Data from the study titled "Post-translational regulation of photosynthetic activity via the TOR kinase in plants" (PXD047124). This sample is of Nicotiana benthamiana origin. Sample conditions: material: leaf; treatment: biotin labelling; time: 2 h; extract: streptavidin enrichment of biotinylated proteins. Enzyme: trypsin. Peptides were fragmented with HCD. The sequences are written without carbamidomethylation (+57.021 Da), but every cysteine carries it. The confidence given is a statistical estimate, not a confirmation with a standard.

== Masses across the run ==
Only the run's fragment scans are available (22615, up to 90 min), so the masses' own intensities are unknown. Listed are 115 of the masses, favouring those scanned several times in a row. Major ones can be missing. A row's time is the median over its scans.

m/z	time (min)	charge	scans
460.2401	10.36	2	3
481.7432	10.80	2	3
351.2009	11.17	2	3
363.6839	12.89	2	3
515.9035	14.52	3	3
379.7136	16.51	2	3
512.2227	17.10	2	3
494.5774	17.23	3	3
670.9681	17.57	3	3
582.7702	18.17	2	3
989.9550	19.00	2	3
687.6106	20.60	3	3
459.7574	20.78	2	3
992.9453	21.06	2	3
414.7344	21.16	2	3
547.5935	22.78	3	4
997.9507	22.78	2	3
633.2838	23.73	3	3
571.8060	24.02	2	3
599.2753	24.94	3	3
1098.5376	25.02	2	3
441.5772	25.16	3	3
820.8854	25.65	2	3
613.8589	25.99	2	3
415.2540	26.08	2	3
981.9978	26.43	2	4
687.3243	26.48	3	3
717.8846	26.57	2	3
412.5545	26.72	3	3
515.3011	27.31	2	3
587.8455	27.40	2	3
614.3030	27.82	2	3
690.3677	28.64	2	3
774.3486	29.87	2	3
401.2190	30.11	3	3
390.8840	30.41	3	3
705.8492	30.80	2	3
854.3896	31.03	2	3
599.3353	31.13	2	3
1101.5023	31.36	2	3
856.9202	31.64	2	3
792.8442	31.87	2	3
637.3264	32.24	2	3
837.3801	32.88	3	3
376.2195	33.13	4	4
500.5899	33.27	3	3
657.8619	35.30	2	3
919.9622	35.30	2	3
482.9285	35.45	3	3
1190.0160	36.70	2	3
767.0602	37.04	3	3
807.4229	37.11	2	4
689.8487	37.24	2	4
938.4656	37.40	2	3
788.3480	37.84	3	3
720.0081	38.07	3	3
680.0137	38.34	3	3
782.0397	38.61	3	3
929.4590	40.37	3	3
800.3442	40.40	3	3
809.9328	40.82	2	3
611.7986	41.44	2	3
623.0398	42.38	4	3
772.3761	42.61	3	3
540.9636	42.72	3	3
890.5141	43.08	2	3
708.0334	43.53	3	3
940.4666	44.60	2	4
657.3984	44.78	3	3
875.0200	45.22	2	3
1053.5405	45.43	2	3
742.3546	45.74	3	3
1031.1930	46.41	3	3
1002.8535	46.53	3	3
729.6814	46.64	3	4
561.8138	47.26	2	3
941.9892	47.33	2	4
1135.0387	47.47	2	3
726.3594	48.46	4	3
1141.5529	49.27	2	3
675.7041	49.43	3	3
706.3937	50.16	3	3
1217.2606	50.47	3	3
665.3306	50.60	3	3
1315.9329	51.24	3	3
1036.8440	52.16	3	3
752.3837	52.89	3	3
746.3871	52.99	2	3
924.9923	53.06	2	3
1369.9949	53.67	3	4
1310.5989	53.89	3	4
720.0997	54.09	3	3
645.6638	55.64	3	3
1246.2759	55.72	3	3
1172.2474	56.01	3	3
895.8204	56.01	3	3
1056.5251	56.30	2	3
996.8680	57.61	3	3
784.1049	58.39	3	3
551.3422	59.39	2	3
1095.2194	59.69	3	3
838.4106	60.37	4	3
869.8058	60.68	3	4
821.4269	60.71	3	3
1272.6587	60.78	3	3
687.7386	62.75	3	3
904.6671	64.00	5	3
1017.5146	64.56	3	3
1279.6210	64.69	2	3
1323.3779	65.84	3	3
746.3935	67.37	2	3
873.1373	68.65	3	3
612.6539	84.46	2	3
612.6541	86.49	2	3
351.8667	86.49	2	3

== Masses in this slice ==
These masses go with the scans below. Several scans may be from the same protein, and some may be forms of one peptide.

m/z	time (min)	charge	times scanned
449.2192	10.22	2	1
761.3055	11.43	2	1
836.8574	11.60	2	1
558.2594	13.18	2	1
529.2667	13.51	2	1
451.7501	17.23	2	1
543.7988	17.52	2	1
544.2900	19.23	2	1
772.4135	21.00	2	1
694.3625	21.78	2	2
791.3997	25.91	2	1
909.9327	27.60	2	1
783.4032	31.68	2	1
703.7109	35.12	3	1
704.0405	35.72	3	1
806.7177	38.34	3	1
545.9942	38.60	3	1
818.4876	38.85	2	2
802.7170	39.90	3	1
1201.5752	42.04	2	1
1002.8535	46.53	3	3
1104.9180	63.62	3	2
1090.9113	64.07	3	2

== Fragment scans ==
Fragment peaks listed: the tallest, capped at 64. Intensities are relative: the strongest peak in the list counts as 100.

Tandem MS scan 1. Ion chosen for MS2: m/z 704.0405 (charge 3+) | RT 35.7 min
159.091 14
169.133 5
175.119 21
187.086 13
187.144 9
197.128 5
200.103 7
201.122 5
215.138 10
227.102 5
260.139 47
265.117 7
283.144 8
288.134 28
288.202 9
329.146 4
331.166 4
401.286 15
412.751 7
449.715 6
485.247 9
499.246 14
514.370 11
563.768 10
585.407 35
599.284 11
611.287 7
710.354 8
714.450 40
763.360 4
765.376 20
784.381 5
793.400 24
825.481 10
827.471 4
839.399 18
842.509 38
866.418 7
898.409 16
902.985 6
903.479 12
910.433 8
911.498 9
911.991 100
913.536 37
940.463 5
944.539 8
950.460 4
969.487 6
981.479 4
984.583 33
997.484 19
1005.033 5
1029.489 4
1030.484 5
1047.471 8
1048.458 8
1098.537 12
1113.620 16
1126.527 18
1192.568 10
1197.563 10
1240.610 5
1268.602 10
Peptide call: TWGGRPENVQ[Deamidated]AAQEALLIR
Chance of being right: 99%
Other candidates: -
Fragment matches: 175.119 y(1), 288.202 y(2), 401.286 y(3), 514.370 y(4), 585.407 y(5), 714.450 y(6), 842.509 y(7), 984.583 y(9), 1113.620 y(10), 911.991 y(17)^2, 1005.033 y(18)^2, 288.134 b(2), 898.409 b(8), 449.715 b(8)^2, 997.484 b(9), 499.246 b(9)^2, 1126.527 b(10), 563.768 b(10)^2, 1197.563 b(11), 599.284 b(11)^2, 1268.602 b(12), 763.360 b(14)^2, 825.481 y(7)-17, 412.751 y(7)-18^2, 902.985 y(17)-18^2, 903.479 y(17)-17^2, 260.139 a(2), 969.487 a(9), 1098.537 a(10), 1240.610 a(12), 200.103 internal-AQ, 227.102 internal-PE, 329.146 internal-AQE, 159.091 immonium W

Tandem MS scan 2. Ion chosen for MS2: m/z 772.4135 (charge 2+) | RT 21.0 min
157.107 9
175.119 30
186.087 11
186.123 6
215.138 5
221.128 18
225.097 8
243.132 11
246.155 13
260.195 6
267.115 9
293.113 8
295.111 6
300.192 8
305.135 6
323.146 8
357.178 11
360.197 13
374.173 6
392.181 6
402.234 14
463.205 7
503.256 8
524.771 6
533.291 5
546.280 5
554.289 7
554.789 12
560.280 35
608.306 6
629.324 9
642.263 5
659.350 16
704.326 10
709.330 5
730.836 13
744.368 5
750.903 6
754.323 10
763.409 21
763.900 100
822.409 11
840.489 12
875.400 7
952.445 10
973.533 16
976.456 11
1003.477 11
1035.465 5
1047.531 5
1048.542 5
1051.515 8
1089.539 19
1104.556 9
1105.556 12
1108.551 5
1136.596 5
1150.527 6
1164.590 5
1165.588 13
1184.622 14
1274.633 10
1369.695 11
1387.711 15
Peptide call: RLASIGLENTEANR
Chance of being right: 90%
Other candidates: -
Fragment matches: 175.119 y(1), 360.197 y(3), 704.326 y(6), 1003.477 y(9), 1274.633 y(12), 1387.711 y(13), 840.489 b(8), 1184.622 b(11), 1369.695 b(13), 157.107 y(1)-18, 763.409 prec-18^2, 763.900 prec-17^2
Probable second peptide in the scan: IENVLTTEQDPSAK/2 at m/z 772.89, with 243.132 b(2), 357.178 b(3), 402.234 y(4), 976.456 y(9), 1089.539 y(10)

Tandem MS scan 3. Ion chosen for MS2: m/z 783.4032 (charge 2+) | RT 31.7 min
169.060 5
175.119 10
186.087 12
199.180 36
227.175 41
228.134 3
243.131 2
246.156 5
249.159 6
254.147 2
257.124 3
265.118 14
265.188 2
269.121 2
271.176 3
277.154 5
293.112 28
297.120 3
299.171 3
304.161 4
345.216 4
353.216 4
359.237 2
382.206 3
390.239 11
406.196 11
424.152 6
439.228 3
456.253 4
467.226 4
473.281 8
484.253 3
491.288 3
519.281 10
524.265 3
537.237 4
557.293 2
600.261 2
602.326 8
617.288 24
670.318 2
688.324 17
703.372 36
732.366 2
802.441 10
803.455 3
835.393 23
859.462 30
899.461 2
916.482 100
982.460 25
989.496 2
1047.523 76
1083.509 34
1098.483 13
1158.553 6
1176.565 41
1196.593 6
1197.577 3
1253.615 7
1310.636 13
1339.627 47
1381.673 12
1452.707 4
Peptide call: ILYEMGGVTENIAR
Chance of being right: 99%
Other candidates: -
Fragment matches: 175.119 y(1), 246.156 y(2), 359.237 y(3), 473.281 y(4), 602.326 y(5), 703.372 y(6), 802.441 y(7), 859.462 y(8), 916.482 y(9), 1047.523 y(10), 524.265 y(10)^2, 1176.565 y(11), 1339.627 y(12), 670.318 y(12)^2, 1452.707 y(13), 227.175 b(2), 390.239 b(3), 519.281 b(4), 456.253 y(4)-17, 899.461 y(9)-17, 1158.553 y(11)-18, 199.180 a(2), 491.288 a(4), 228.134 internal-NI, 249.159 internal-LY-28, 265.118 internal-YE-28, 277.154 internal-LY, 293.112 internal-YE, 299.171 internal-NIA, 406.196 internal-LYE, 424.152 internal-YEM, 537.237 internal-LYEM
Probable second peptide in the scan: GQAGGLTFFAPSEER/2 at m/z 783.88, with 186.087 b(2), 257.124 b(3), 304.161 y(2), 484.253 b(6), 617.288 y(5), 688.324 y(6), 732.366 b(8), 835.393 y(7), 982.460 y(8), 1083.509 y(9), 1196.593 y(10), 1253.615 y(11), 1310.636 y(12), 1381.673 y(13)

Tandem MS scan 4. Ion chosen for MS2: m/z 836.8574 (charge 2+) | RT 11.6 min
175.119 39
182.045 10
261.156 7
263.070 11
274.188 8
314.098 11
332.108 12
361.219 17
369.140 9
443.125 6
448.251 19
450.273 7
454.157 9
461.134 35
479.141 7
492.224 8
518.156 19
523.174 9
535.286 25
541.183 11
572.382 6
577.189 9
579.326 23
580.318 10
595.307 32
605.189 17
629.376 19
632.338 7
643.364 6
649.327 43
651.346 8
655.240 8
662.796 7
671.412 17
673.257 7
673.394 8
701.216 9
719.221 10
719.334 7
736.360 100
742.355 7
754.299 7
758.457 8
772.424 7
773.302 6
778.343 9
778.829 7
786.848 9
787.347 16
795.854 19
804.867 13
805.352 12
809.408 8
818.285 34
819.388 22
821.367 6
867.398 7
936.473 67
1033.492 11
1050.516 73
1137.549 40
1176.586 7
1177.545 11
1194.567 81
Peptide call: ESDM[Oxidation]GSNVTSNSSSVR
Chance of being right: 99%
Other candidates: -
Fragment matches: 175.119 y(1), 274.188 y(2), 361.219 y(3), 448.251 y(4), 535.286 y(5), 649.327 y(6), 736.360 y(7), 936.473 y(9), 1050.516 y(10), 1137.549 y(11), 1194.567 y(12), 332.108 b(3), 479.141 b(4), 719.334 y(7)-17, 819.388 y(8)-18, 1033.492 y(10)-17, 1177.545 y(12)-17, 662.796 y(13)-17^2, 314.098 b(3)-18, 461.134 b(4)-18, 518.156 b(5)-18, 605.189 b(6)-18, 263.070 internal-DM[Oxidation]

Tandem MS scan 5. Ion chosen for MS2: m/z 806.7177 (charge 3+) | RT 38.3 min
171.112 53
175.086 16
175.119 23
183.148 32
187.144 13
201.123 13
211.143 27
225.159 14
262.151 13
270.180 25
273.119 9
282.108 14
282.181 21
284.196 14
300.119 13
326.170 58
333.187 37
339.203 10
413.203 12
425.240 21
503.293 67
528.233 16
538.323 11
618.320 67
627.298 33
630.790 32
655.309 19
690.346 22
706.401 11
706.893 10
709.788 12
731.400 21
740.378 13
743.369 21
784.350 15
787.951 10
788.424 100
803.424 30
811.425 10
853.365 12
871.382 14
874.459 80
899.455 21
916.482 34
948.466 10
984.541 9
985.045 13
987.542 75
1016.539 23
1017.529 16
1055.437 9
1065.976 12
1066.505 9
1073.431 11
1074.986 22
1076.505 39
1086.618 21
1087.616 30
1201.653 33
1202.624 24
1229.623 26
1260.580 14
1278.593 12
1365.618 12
Peptide call: GLVPLAGSNDESW[Oxidation]CQGLDGLASR
Chance of being right: 90%
Other candidates: -
Fragment matches: 175.119 y(1), 262.151 y(2), 333.187 y(3), 503.293 y(5), 618.320 y(6), 731.400 y(7), 788.424 y(8), 916.482 y(9), 1076.505 y(10), 1278.593 y(11), 1365.618 y(12), 1074.986 y(20)^2, 171.112 b(2), 270.180 b(3), 899.455 y(9)-17, 1260.580 y(11)-18, 630.790 y(11)-18^2, 853.365 y(15)-18^2, 1065.976 y(20)-18^2, 282.181 internal-PLA, 339.203 internal-PLAG

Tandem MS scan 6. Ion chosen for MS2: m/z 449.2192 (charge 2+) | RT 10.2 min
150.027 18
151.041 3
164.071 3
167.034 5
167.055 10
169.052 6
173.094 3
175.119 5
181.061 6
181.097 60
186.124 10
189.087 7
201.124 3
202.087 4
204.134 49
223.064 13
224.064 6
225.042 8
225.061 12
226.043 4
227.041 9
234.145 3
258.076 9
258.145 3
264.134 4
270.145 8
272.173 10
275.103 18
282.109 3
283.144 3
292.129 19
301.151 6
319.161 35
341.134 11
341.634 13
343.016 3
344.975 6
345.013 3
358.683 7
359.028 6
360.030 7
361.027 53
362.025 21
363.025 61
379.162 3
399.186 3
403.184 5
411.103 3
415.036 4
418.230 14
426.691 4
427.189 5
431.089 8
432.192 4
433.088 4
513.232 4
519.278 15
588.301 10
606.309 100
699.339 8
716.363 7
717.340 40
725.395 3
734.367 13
Peptide call: YQSTVDGK
Chance of being right: 99%
Other candidates: -
Fragment matches: 204.134 y(2), 319.161 y(3), 418.230 y(4), 519.278 y(5), 606.309 y(6), 734.367 y(7), 292.129 b(2), 379.162 b(3), 186.124 y(2)-18, 301.151 y(3)-18, 588.301 y(6)-18, 716.363 y(7)-18, 717.340 y(7)-17, 358.683 y(7)-18^2, 275.103 b(2)-17, 264.134 a(2), 189.087 internal-ST, 201.124 internal-TV, 403.184 internal-STVD

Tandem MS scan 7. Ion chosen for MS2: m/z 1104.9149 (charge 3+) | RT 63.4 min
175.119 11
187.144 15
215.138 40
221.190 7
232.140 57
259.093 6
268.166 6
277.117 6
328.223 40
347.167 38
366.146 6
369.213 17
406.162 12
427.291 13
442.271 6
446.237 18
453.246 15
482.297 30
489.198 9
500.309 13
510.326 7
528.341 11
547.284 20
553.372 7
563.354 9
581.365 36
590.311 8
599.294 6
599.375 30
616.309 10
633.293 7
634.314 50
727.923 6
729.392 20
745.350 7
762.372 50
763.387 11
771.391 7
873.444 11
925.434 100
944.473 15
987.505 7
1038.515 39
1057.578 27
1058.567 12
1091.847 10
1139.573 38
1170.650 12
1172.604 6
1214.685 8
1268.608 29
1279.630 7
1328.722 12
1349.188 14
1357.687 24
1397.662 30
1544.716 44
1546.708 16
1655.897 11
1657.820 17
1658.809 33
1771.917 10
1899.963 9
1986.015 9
Peptide call: TLLVTAPGLGQYISGAILFEETLYQSTVDGR
Chance of being right: 99%
Other candidates: -
Fragment matches: 175.119 y(1), 232.140 y(2), 347.167 y(3), 446.237 y(4), 547.284 y(5), 634.314 y(6), 762.372 y(7), 925.434 y(8), 1038.515 y(9), 1139.573 y(10), 1268.608 y(11), 1397.662 y(12), 1544.716 y(13), 1657.820 y(14), 1357.687 y(25)^2, 215.138 b(2), 328.223 b(3), 427.291 b(4), 528.341 b(5), 599.375 b(6), 1214.685 b(12), 616.309 y(6)-18, 745.350 y(7)-17, 1349.188 y(25)-17^2, 510.326 b(5)-18, 581.365 b(6)-18, 187.144 a(2), 259.093 internal-EE, 268.166 internal-PGL, 277.117 internal-FE, 369.213 internal-VTAP, 406.162 internal-FEE, 453.246 internal-PGLGQ, 1658.809 y(14) M+1

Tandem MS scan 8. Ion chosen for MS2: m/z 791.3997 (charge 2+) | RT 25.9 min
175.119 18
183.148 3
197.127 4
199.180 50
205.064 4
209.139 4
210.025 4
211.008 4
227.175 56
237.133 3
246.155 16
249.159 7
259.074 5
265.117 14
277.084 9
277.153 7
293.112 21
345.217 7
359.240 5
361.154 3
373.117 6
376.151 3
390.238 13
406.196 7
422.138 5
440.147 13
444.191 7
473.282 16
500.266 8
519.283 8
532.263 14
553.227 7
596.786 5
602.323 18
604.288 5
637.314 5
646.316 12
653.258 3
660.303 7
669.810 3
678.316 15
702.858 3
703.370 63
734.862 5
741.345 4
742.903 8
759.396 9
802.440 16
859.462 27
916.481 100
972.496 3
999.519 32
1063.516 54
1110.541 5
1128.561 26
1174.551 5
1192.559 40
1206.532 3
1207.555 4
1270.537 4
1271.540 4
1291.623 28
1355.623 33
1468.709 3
Relative to scan 3, this peptide measures about 15.99 Da heavier. Recurring here: scan 3's y(2), y(3), y(4), y(5), y(6), y(7), y(8) and y(9). Shifted by that mass, divided by the ion's charge: that scan's y(10) to 1063.516, y(10)^2 to 532.263, y(11) to 1192.559, y(12) to 1355.623, y(12)^2 to 678.316.
Peptide call: ILYEM[Oxidation]GGVTENIAR
Chance of being right: 99%
Other candidates: -
Fragment matches: 175.119 y(1), 246.155 y(2), 359.240 y(3), 473.282 y(4), 602.323 y(5), 703.370 y(6), 802.440 y(7), 859.462 y(8), 916.481 y(9), 1063.516 y(10), 532.263 y(10)^2, 1192.559 y(11), 596.786 y(11)^2, 1355.623 y(12), 678.316 y(12)^2, 1468.709 y(13), 734.862 y(13)^2, 227.175 b(2), 390.238 b(3), 519.283 b(4), 999.519 y(10)-64, 500.266 y(10)-64^2, 1128.561 y(11)-64, 1174.551 y(11)-18, 1291.623 y(12)-64, 646.316 y(12)-64^2, 702.858 y(13)-64^2, 1206.532 b(11)-17, 199.180 a(2), 759.396 prec-64^2, 205.064 internal-M[Oxidation]G, 249.159 internal-LY-28, 259.074 internal-EM[Oxidation]-18, 265.117 internal-YE-28, 277.084 internal-EM[Oxidation], 277.153 internal-LY, 293.112 internal-YE, 361.154 internal-M[Oxidation]GGV, 406.196 internal-LYE, 422.138 internal-YEM[Oxidation]-18, 440.147 internal-YEM[Oxidation], 553.227 internal-LYEM[Oxidation]

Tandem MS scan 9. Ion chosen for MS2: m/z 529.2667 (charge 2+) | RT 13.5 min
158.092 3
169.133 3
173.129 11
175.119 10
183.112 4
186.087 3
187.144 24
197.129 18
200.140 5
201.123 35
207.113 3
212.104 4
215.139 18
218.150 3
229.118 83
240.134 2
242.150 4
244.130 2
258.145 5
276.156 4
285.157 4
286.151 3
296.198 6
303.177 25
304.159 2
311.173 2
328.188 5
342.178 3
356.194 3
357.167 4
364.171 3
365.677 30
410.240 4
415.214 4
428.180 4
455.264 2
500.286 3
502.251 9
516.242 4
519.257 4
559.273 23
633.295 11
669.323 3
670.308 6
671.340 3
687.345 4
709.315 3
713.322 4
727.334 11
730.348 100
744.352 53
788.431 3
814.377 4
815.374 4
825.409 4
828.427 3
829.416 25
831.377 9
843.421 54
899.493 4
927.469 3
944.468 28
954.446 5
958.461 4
Peptide call: VEVPNTDQR
Chance of being right: 99%
Other candidates: -
Fragment matches: 175.119 y(1), 303.177 y(2), 519.257 y(4), 633.295 y(5), 730.348 y(6), 365.677 y(6)^2, 829.416 y(7), 415.214 y(7)^2, 958.461 y(8), 229.118 b(2), 328.188 b(3), 158.092 y(1)-17, 286.151 y(2)-17, 713.322 y(6)-17, 357.167 y(6)-17^2, 201.123 a(2), 169.133 internal-VP-28, 197.129 internal-VP, 212.104 internal-PN, 311.173 internal-VPN, 428.180 internal-PNTD
Probable second peptide in the scan: ITVGQGPEEK/2 at m/z 529.28, with 215.139 b(2), 276.156 y(2), 502.251 y(4), 559.273 y(5), 744.352 y(7), 843.421 y(8), 944.468 y(9)

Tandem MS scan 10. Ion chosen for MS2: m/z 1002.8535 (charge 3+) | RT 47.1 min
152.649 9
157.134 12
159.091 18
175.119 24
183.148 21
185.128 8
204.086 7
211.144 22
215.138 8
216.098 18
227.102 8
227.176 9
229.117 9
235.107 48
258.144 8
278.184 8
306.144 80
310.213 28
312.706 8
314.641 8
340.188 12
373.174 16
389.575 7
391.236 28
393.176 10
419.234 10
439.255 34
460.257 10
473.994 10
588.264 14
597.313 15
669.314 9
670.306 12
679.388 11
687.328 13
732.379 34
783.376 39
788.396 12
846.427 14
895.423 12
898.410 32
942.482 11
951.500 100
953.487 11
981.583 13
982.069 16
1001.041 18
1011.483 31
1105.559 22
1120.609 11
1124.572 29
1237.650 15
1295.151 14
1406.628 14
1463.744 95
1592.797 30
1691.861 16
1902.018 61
Peptide call: YAAISQDSGLVPIVEPEILLDGEHGIDR
Chance of being right: 99%
Other candidates: -
Fragment matches: 175.119 y(1), 460.257 y(4), 597.313 y(5), 783.376 y(7), 898.410 y(8), 1011.483 y(9), 1124.572 y(10), 1237.650 y(11), 1463.744 y(13), 732.379 y(13)^2, 1592.797 y(14), 1691.861 y(15), 846.427 y(15)^2, 1902.018 y(17), 951.500 y(17)^2, 1001.041 y(18)^2, 235.107 b(2), 306.144 b(3), 419.234 b(4), 1105.559 b(11), 788.396 y(14)-17^2, 942.482 y(17)-18^2, 1120.609 y(21)-18^2, 391.236 a(4), 157.134 internal-AI-28, 183.148 internal-PI-28, 185.128 internal-AI, 211.144 internal-PI, 216.098 internal-SQ, 227.102 internal-EP, 227.176 internal-IL, 229.117 internal-VE, 258.144 internal-SGL, 310.213 internal-LVP, 340.188 internal-PEI, 373.174 internal-DSGL, 439.255 internal-PIVE

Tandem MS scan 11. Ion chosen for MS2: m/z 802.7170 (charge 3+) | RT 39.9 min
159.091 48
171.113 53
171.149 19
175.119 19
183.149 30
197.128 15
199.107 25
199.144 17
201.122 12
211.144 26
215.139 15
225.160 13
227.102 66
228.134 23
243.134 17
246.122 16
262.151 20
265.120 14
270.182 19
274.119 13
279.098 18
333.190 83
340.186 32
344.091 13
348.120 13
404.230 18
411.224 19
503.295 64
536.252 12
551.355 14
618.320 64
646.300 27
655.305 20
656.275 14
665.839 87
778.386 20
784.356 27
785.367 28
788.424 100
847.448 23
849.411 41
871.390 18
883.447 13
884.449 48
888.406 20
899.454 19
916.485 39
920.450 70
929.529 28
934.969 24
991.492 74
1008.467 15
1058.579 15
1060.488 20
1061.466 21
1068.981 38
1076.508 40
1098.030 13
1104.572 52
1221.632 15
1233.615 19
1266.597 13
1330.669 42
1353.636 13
Compared with scan 5, this peptide measures about 12.00 Da lighter. Shared peaks include scan 5's y(1), y(2), y(3), y(5), y(6), y(8), y(9) and y(10). Moved by the same mass, divided by the ion's charge: that scan's y(11) to 1266.597, y(12) to 1353.636, y(20)^2 to 1068.981.
Peptide call: GLVPLAGSNDESW[Trp->Kynurenin]CQGLDGLASR
Chance of being right: 90%
Other candidates: -
Fragment matches: 175.119 y(1), 262.151 y(2), 333.190 y(3), 503.295 y(5), 618.320 y(6), 788.424 y(8), 916.485 y(9), 1076.508 y(10), 1266.597 y(11), 1353.636 y(12), 1068.981 y(20)^2, 171.113 b(2), 270.182 b(3), 551.355 b(6), 899.454 y(9)-17, 159.091 immonium W

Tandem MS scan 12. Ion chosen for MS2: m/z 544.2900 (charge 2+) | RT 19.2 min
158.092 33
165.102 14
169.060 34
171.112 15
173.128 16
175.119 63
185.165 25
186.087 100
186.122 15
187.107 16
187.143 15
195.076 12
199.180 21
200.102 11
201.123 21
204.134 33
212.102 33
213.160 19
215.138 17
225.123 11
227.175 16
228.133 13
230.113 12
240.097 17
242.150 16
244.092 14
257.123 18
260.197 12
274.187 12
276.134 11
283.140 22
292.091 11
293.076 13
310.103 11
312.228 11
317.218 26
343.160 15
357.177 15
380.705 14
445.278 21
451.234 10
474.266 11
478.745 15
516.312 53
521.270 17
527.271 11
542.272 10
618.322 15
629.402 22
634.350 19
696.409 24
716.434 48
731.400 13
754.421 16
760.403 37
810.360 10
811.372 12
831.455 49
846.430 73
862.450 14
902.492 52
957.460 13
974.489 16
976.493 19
Peptide call: ANAN[Deamidated]SLAQLGK
Chance of being right: 99%
Other candidates: -
Fragment matches: 204.134 y(2), 317.218 y(3), 445.278 y(4), 516.312 y(5), 629.402 y(6), 716.434 y(7), 831.455 y(8), 902.492 y(9), 186.087 b(2), 257.123 b(3), 186.122 y(2)-18, 187.107 y(2)-17, 169.060 b(2)-17, 240.097 b(3)-17, 158.092 a(2)

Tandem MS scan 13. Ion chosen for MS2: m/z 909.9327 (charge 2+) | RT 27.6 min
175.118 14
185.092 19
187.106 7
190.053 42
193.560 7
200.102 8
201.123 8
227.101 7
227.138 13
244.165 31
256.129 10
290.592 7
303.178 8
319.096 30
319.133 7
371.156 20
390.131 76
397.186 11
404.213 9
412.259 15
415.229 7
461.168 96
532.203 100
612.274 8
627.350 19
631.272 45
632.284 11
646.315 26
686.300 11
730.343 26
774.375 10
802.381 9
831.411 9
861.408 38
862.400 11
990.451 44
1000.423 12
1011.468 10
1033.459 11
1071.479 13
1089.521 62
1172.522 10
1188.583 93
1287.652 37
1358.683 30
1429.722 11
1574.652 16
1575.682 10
Peptide call: [Acetyl]-M[Oxidation]EAAAVVVESQNQQEK
Chance of being right: 99%
Other candidates: -
Fragment matches: 404.213 y(3), 646.315 y(5), 774.375 y(6), 861.408 y(7), 990.451 y(8), 1089.521 y(9), 1188.583 y(10), 1287.652 y(11), 1358.683 y(12), 1429.722 y(13), 190.053 b(1), 319.096 b(2), 390.131 b(3), 461.168 b(4), 532.203 b(5), 631.272 b(6), 730.343 b(7)

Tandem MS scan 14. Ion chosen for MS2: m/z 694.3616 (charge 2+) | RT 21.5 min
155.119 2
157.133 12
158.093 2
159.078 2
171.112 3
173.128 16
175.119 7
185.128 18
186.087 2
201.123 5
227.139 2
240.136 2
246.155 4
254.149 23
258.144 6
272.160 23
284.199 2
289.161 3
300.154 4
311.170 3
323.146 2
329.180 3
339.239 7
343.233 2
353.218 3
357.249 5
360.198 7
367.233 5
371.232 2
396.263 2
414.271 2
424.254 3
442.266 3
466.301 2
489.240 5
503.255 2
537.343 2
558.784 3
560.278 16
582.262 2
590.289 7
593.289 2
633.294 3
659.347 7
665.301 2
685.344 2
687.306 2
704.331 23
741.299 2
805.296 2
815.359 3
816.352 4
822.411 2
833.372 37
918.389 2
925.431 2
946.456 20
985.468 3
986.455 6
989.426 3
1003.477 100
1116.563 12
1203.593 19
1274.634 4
Relative to scan 2, this peptide measures about 156.10 Da lighter. Recurring here: that scan's y(1), y(3), y(6), y(9) and y(12).
Peptide call: LASIGLENTEANR
Chance of being right: 99%
Other candidates: -
Fragment matches: 175.119 y(1), 289.161 y(2), 360.198 y(3), 489.240 y(4), 590.289 y(5), 704.331 y(6), 833.372 y(7), 946.456 y(8), 1003.477 y(9), 1116.563 y(10), 558.784 y(10)^2, 1203.593 y(11), 1274.634 y(12), 185.128 b(2), 272.160 b(3), 442.266 b(5), 158.093 y(1)-17, 687.306 y(6)-17, 815.359 y(7)-18, 816.352 y(7)-17, 985.468 y(9)-18, 986.455 y(9)-17, 593.289 y(11)-18^2, 254.149 b(3)-18, 367.233 b(4)-18, 424.254 b(5)-18, 537.343 b(6)-18, 157.133 a(2), 414.271 a(5), 159.078 internal-AS, 171.112 internal-IG, 173.128 internal-SI-28, 186.087 internal-AN, 201.123 internal-SI, 240.136 internal-SIG-18, 258.144 internal-SIG, 300.154 internal-GLE, 329.180 internal-ASIG

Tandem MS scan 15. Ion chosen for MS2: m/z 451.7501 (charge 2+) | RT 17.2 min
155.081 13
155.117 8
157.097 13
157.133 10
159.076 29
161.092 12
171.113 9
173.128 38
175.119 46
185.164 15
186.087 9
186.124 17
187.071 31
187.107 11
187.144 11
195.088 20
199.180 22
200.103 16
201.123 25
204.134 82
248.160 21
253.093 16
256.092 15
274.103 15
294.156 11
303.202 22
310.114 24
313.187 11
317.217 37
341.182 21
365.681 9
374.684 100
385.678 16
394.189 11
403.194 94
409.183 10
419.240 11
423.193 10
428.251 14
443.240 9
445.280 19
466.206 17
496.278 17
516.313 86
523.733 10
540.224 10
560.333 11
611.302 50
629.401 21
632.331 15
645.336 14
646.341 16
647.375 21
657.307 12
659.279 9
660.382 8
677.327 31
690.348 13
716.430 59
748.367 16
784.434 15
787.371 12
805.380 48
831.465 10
Relative to scan 12, this peptide measures about 185.08 Da lighter. Shared peaks include scan 12's y(2), y(3), y(4), y(5), y(6), y(7) and y(8).
Peptide call: AN[Deamidated]SLAQLGK
Chance of being right: 99%
Other candidates: -
Fragment matches: 204.134 y(2), 317.217 y(3), 445.280 y(4), 516.313 y(5), 629.401 y(6), 716.430 y(7), 831.465 y(8), 187.071 b(2), 274.103 b(3), 186.124 y(2)-18, 187.107 y(2)-17, 428.251 y(4)-17, 256.092 b(3)-18, 159.076 a(2), 443.240 prec-17^2, 313.187 internal-LAQ

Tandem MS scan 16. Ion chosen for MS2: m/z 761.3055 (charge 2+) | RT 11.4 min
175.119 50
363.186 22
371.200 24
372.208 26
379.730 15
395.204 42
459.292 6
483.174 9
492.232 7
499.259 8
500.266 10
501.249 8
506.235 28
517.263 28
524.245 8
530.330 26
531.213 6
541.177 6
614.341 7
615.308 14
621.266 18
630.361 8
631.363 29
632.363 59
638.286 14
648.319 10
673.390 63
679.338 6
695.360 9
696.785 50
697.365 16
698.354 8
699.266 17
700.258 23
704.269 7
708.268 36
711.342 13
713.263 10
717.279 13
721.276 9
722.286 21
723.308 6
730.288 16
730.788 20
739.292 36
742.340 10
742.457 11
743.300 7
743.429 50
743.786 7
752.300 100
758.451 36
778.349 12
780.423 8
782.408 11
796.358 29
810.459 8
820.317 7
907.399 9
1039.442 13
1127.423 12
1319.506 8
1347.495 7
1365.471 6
Peptide call: ETTENESANEGYR with a sodium ion in place of a proton (+21.982 Da); the site is not settled
Chance of being right: 90%
Other candidates: -
Fragment matches: 175.119 y(1), 395.204 y(3), 524.245 y(4), 638.286 y(5), 796.358 y(7), 1039.442 y(9), 483.174 b(4), 1347.495 b(12), 506.235 y(4)-18, 621.266 y(5)-17, 778.349 y(7)-18, 1319.506 a(12), 752.300 prec-18^2

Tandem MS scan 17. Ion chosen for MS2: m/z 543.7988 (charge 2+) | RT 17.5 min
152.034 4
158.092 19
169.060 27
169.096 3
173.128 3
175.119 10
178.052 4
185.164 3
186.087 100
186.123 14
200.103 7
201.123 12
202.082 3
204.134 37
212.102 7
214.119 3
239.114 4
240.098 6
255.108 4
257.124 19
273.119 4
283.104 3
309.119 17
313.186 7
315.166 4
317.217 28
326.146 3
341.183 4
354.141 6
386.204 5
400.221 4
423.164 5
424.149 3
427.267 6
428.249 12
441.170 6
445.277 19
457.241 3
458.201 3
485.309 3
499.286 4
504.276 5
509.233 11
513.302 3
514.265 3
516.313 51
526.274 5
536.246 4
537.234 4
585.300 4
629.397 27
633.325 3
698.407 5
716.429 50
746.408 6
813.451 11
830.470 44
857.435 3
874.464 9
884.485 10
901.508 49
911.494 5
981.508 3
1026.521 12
Against scan 12, this peptide measures about 0.98 Da lighter. Shared peaks include that scan's b(2), b(3), y(2), y(3), y(4), y(5), y(6) and y(7). Shifted by that mass: scan 12's y(8) to 830.470, y(9) to 901.508.
Peptide call: ANANSLAQLGK
Chance of being right: 99%
Other candidates: -
Fragment matches: 204.134 y(2), 317.217 y(3), 445.277 y(4), 516.313 y(5), 629.397 y(6), 716.429 y(7), 830.470 y(8), 901.508 y(9), 186.087 b(2), 257.124 b(3), 458.201 b(5), 186.123 y(2)-18, 427.267 y(4)-18, 428.249 y(4)-17, 499.286 y(5)-17, 813.451 y(8)-17, 884.485 y(9)-17, 169.060 b(2)-17, 239.114 b(3)-18, 240.098 b(3)-17, 354.141 b(4)-17, 441.170 b(5)-17, 158.092 a(2), 173.128 internal-SL-28, 200.103 internal-AQ, 201.123 internal-SL, 202.082 internal-NS, 255.108 internal-ANS-18, 273.119 internal-ANS, 313.186 internal-LAQ, 315.166 internal-NSL, 386.204 internal-ANSL, 400.221 internal-SLAQ

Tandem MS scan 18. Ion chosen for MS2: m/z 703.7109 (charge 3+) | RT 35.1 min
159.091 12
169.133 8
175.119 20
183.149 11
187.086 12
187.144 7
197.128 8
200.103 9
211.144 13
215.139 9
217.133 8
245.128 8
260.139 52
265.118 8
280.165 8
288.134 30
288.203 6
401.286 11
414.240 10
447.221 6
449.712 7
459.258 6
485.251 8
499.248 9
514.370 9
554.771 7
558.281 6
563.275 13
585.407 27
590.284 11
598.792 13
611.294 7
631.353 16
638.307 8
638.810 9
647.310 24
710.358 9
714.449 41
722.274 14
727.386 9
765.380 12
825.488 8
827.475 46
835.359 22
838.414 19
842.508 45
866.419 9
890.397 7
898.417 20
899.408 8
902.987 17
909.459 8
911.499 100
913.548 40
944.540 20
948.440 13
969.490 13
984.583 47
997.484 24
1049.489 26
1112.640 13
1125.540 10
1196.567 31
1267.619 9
Relative to scan 1, this peptide measures about 0.99 Da lighter. The peaks in common include that scan's y(1), y(2), y(3), y(4), y(5), y(6), y(7) and y(9). Moved by the same mass, divided by the ion's charge: scan 1's b(10) to 1125.540, b(10)^2 to 563.275, b(11)^2 to 598.792, b(12) to 1267.619, y(10) to 1112.640.
Peptide call: TWGGRPENVQAAQEALLIR
Chance of being right: 99%
Other candidates: -
Fragment matches: 175.119 y(1), 288.203 y(2), 401.286 y(3), 514.370 y(4), 585.407 y(5), 714.449 y(6), 842.508 y(7), 913.548 y(8), 984.583 y(9), 1112.640 y(10), 911.499 y(17)^2, 288.134 b(2), 558.281 b(5), 898.417 b(8), 449.712 b(8)^2, 997.484 b(9), 499.248 b(9)^2, 1125.540 b(10), 563.275 b(10)^2, 598.792 b(11)^2, 1267.619 b(12), 825.488 y(7)-17, 902.987 y(17)-17^2, 638.307 b(6)-17, 590.284 b(11)-17^2, 260.139 a(2), 969.490 a(9), 200.103 internal-QA, 159.091 immonium W

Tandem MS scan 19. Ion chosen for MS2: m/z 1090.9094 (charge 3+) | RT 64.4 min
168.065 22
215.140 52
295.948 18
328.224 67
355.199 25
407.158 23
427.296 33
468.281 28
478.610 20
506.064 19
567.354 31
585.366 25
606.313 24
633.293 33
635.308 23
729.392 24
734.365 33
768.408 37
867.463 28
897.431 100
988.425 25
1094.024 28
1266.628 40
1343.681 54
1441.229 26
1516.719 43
Peptide call: TLLVSAPGLGQYISGAILFEETLYQSTVDGK
Chance of being right: 90%
Other candidates: -
Fragment matches: 606.313 y(6), 734.365 y(7), 897.431 y(8), 1516.719 y(13), 1266.628 y(23)^2, 1343.681 y(25)^2, 215.140 b(2), 328.224 b(3), 427.296 b(4), 585.366 b(6), 567.354 b(6)-18, 355.199 internal-VSAP

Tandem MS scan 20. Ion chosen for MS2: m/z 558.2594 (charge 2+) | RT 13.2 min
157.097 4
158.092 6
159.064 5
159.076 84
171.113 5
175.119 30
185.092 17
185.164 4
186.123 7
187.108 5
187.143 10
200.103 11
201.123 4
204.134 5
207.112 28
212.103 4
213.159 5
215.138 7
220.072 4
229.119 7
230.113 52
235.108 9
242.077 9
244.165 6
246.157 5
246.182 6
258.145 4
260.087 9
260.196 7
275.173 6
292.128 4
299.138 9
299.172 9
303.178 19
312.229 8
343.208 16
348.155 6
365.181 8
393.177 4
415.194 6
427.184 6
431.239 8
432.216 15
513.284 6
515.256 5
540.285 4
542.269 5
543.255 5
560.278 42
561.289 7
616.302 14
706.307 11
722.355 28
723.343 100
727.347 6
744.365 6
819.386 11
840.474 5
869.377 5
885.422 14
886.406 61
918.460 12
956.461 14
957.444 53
Peptide call: SAAYYQQ[Deamidated]GAR
Chance of being right: 95%
Other candidates: -
Fragment matches: 175.119 y(1), 246.157 y(2), 303.178 y(3), 432.216 y(4), 560.278 y(5), 723.343 y(6), 886.406 y(7), 957.444 y(8), 159.076 b(2), 230.113 b(3), 393.177 b(4), 158.092 y(1)-17, 415.194 y(4)-17, 543.255 y(5)-17, 869.377 y(7)-17, 212.103 b(3)-18, 365.181 a(4), 207.112 internal-AY-28, 235.108 internal-AY, 292.128 internal-YQ

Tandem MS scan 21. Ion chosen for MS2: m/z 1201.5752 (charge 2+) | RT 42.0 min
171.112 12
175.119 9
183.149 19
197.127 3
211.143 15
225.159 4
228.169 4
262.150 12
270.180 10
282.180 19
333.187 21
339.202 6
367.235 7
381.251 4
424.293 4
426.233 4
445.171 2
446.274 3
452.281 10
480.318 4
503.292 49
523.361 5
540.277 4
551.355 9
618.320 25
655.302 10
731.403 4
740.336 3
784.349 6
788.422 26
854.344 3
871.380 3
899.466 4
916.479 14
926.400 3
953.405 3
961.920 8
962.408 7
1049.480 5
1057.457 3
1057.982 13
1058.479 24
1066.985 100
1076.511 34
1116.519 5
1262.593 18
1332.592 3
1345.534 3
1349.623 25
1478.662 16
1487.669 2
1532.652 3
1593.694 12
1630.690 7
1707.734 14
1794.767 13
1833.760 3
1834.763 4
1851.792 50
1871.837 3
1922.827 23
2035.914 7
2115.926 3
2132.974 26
Compared with scan 11, the neutral mass is about 3.99 Da lighter. Recurring here: scan 11's y(1), y(2), y(3), y(5), y(6), y(8), y(9) and y(10). Moved by the same mass, divided by the ion's charge: scan 11's y(11) to 1262.593, y(12) to 1349.623, y(20)^2 to 1066.985.
Peptide call: GLVPLAGSNDESWCQGLDGLASR
Chance of being right: 99%
Other candidates: -
Fragment matches: 175.119 y(1), 262.150 y(2), 333.187 y(3), 446.274 y(4), 503.292 y(5), 618.320 y(6), 731.403 y(7), 788.422 y(8), 916.479 y(9), 1076.511 y(10), 1262.593 y(11), 1349.623 y(12), 1478.662 y(13), 1593.694 y(14), 1707.734 y(15), 1794.767 y(16), 1851.792 y(17), 926.400 y(17)^2, 1922.827 y(18), 961.920 y(18)^2, 2035.914 y(19), 2132.974 y(20), 1066.985 y(20)^2, 1116.519 y(21)^2, 171.112 b(2), 270.180 b(3), 367.235 b(4), 480.318 b(5), 551.355 b(6), 1332.592 y(12)-17, 1834.763 y(17)-17, 953.405 y(18)-17^2, 2115.926 y(20)-17, 1057.982 y(20)-18^2, 1058.479 y(20)-17^2, 523.361 a(6), 183.149 internal-PL-28, 197.127 internal-VP, 211.143 internal-PL, 282.180 internal-PLA, 339.202 internal-PLAG, 381.251 internal-VPLA, 426.233 internal-PLAGS, 540.277 internal-PLAGSN

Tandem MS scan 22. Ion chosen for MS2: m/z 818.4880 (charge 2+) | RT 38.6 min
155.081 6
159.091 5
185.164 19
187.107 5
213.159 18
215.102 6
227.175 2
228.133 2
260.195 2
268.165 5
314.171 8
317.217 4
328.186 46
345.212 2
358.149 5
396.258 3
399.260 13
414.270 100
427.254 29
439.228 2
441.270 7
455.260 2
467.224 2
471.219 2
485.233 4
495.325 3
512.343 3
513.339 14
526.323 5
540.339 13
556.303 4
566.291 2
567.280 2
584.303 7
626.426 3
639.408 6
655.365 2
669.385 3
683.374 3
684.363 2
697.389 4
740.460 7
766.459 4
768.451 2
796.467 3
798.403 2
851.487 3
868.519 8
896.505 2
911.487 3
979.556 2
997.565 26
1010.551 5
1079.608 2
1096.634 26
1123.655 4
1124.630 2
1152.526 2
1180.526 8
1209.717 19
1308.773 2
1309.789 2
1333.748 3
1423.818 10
Peptide call: IVDVLVEQNIVPGIK
Chance of being right: 99%
Other candidates: -
Fragment matches: 260.195 y(2), 317.217 y(3), 414.270 y(4), 513.339 y(5), 626.426 y(6), 740.460 y(7), 868.519 y(8), 997.565 y(9), 1096.634 y(10), 1209.717 y(11), 1308.773 y(12), 1423.818 y(13), 213.159 b(2), 328.186 b(3), 427.254 b(4), 540.339 b(5), 639.408 b(6), 768.451 b(7), 896.505 b(8), 1010.551 b(9), 396.258 y(4)-18, 851.487 y(8)-17, 979.556 y(9)-18, 1079.608 y(10)-17, 185.164 a(2), 399.260 a(4), 512.343 a(5), 155.081 internal-PG, 187.107 internal-VD-28, 215.102 internal-VD, 228.133 internal-NI, 268.165 internal-PGI, 314.171 internal-VDV, 441.270 internal-VLVE, 455.260 internal-QNIV, 471.219 internal-VEQN, 485.233 internal-EQNI

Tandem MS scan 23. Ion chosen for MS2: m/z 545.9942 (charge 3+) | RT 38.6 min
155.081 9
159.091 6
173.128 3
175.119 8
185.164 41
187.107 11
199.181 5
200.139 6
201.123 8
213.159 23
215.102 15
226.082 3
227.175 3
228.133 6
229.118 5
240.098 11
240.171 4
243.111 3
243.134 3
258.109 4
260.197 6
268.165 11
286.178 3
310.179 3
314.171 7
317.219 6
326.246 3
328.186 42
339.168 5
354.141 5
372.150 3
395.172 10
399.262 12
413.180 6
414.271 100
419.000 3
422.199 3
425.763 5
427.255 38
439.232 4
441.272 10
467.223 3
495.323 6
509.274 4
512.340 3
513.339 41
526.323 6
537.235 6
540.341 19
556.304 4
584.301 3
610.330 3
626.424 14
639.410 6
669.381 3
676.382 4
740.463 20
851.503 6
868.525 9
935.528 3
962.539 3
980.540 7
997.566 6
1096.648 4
Same neutral mass as scan 22, at another charge and at about the same time. Shared peaks include scan 22's y(2), y(3), y(4), y(5), y(6), y(7), y(8) and y(9).
Peptide call: IVDVLVEQNIVPGIK
Chance of being right: 99%
Other candidates: -
Fragment matches: 260.197 y(2), 317.219 y(3), 414.271 y(4), 513.339 y(5), 626.424 y(6), 740.463 y(7), 868.525 y(8), 997.566 y(9), 213.159 b(2), 328.186 b(3), 427.255 b(4), 540.341 b(5), 639.410 b(6), 851.503 y(8)-17, 980.540 y(9)-17, 310.179 b(3)-18, 185.164 a(2), 399.262 a(4), 512.340 a(5), 155.081 internal-PG, 187.107 internal-VD-28, 200.139 internal-NI-28, 201.123 internal-VE-28, 215.102 internal-VD, 228.133 internal-NI, 229.118 internal-VE, 240.098 internal-EQ-18, 258.109 internal-EQ, 268.165 internal-PGI, 314.171 internal-VDV, 354.141 internal-EQN-18, 372.150 internal-EQN, 441.272 internal-VLVE

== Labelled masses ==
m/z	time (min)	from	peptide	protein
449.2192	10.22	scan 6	YQSTVDGK	Fructose-bisphosphate aldolase (A0A1U7XN34)
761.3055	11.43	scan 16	ETTENESANEGYR with a sodium ion in place of a proton (+21.982 Da) (unlocalised)	psbA
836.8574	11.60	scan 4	ESDM[Oxidation]GSNVTSNSSSVR	CPX
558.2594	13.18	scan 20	SAAYYQQ[Deamidated]GAR	Fructose-bisphosphate aldolase (A0A1U7XN34)
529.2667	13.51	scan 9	VEVPNTDQR	Chorismate synthase (A0A1U7WWY9)
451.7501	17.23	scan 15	AN[Deamidated]SLAQLGK	Fructose-bisphosphate aldolase (A0A1U7XN34)
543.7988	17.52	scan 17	ANANSLAQLGK	a variant or close relative of Fructose-bisphosphate aldolase (A0A1U7XN34)
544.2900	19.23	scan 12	ANAN[Deamidated]SLAQLGK	a variant or close relative of Fructose-bisphosphate aldolase (A0A1U7XN34)
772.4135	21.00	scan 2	RLASIGLENTEANR	Fructose-bisphosphate aldolase (A0A1U7XN34)
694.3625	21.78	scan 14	LASIGLENTEANR	Fructose-bisphosphate aldolase (A0A1U7XN34)
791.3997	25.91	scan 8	ILYEM[Oxidation]GGVTENIAR	rpl16
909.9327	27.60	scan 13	[Acetyl]-M[Oxidation]EAAAVVVESQNQQEK	40S ribosomal protein S5 (A0A1U7WZ44)
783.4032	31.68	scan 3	ILYEMGGVTENIAR	rpl16
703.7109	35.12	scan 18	TWGGRPENVQAAQEALLIR	Fructose-bisphosphate aldolase (A0A1U7XN34)
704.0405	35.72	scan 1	TWGGRPENVQ[Deamidated]AAQEALLIR	Fructose-bisphosphate aldolase (A0A1U7XN34)
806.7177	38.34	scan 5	GLVPLAGSNDESW[Oxidation]CQGLDGLASR	Fructose-bisphosphate aldolase (A0A1U7XN34)
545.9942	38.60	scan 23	IVDVLVEQNIVPGIK	a variant or close relative of Fructose-bisphosphate aldolase (A0A1U7XN34)
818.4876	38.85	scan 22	IVDVLVEQNIVPGIK	a variant or close relative of Fructose-bisphosphate aldolase (A0A1U7XN34)
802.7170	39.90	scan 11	GLVPLAGSNDESW[Trp->Kynurenin]CQGLDGLASR	Fructose-bisphosphate aldolase (A0A1U7XN34)
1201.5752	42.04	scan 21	GLVPLAGSNDESWCQGLDGLASR	Fructose-bisphosphate aldolase (A0A1U7XN34)
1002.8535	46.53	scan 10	YAAISQDSGLVPIVEPEILLDGEHGIDR	a variant or close relative of Fructose-bisphosphate aldolase (A0A1U7XN34)
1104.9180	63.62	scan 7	TLLVTAPGLGQYISGAILFEETLYQSTVDGR	a variant or close relative of Fructose-bisphosphate aldolase (A0A1U7XN34)
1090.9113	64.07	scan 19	TLLVSAPGLGQYISGAILFEETLYQSTVDGK	Fructose-bisphosphate aldolase (A0A1U7XN34)

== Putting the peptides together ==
- Scans 1, 2, 5, 6, 7, 10, 11, 12, 14, 15, 17, 18, 19, 20, 21, 22 and 23: 12 peptides of Fructose-bisphosphate aldolase (LOC104238386, A0A1U7XN34, Nicotiana sylvestris) or of its close relatives.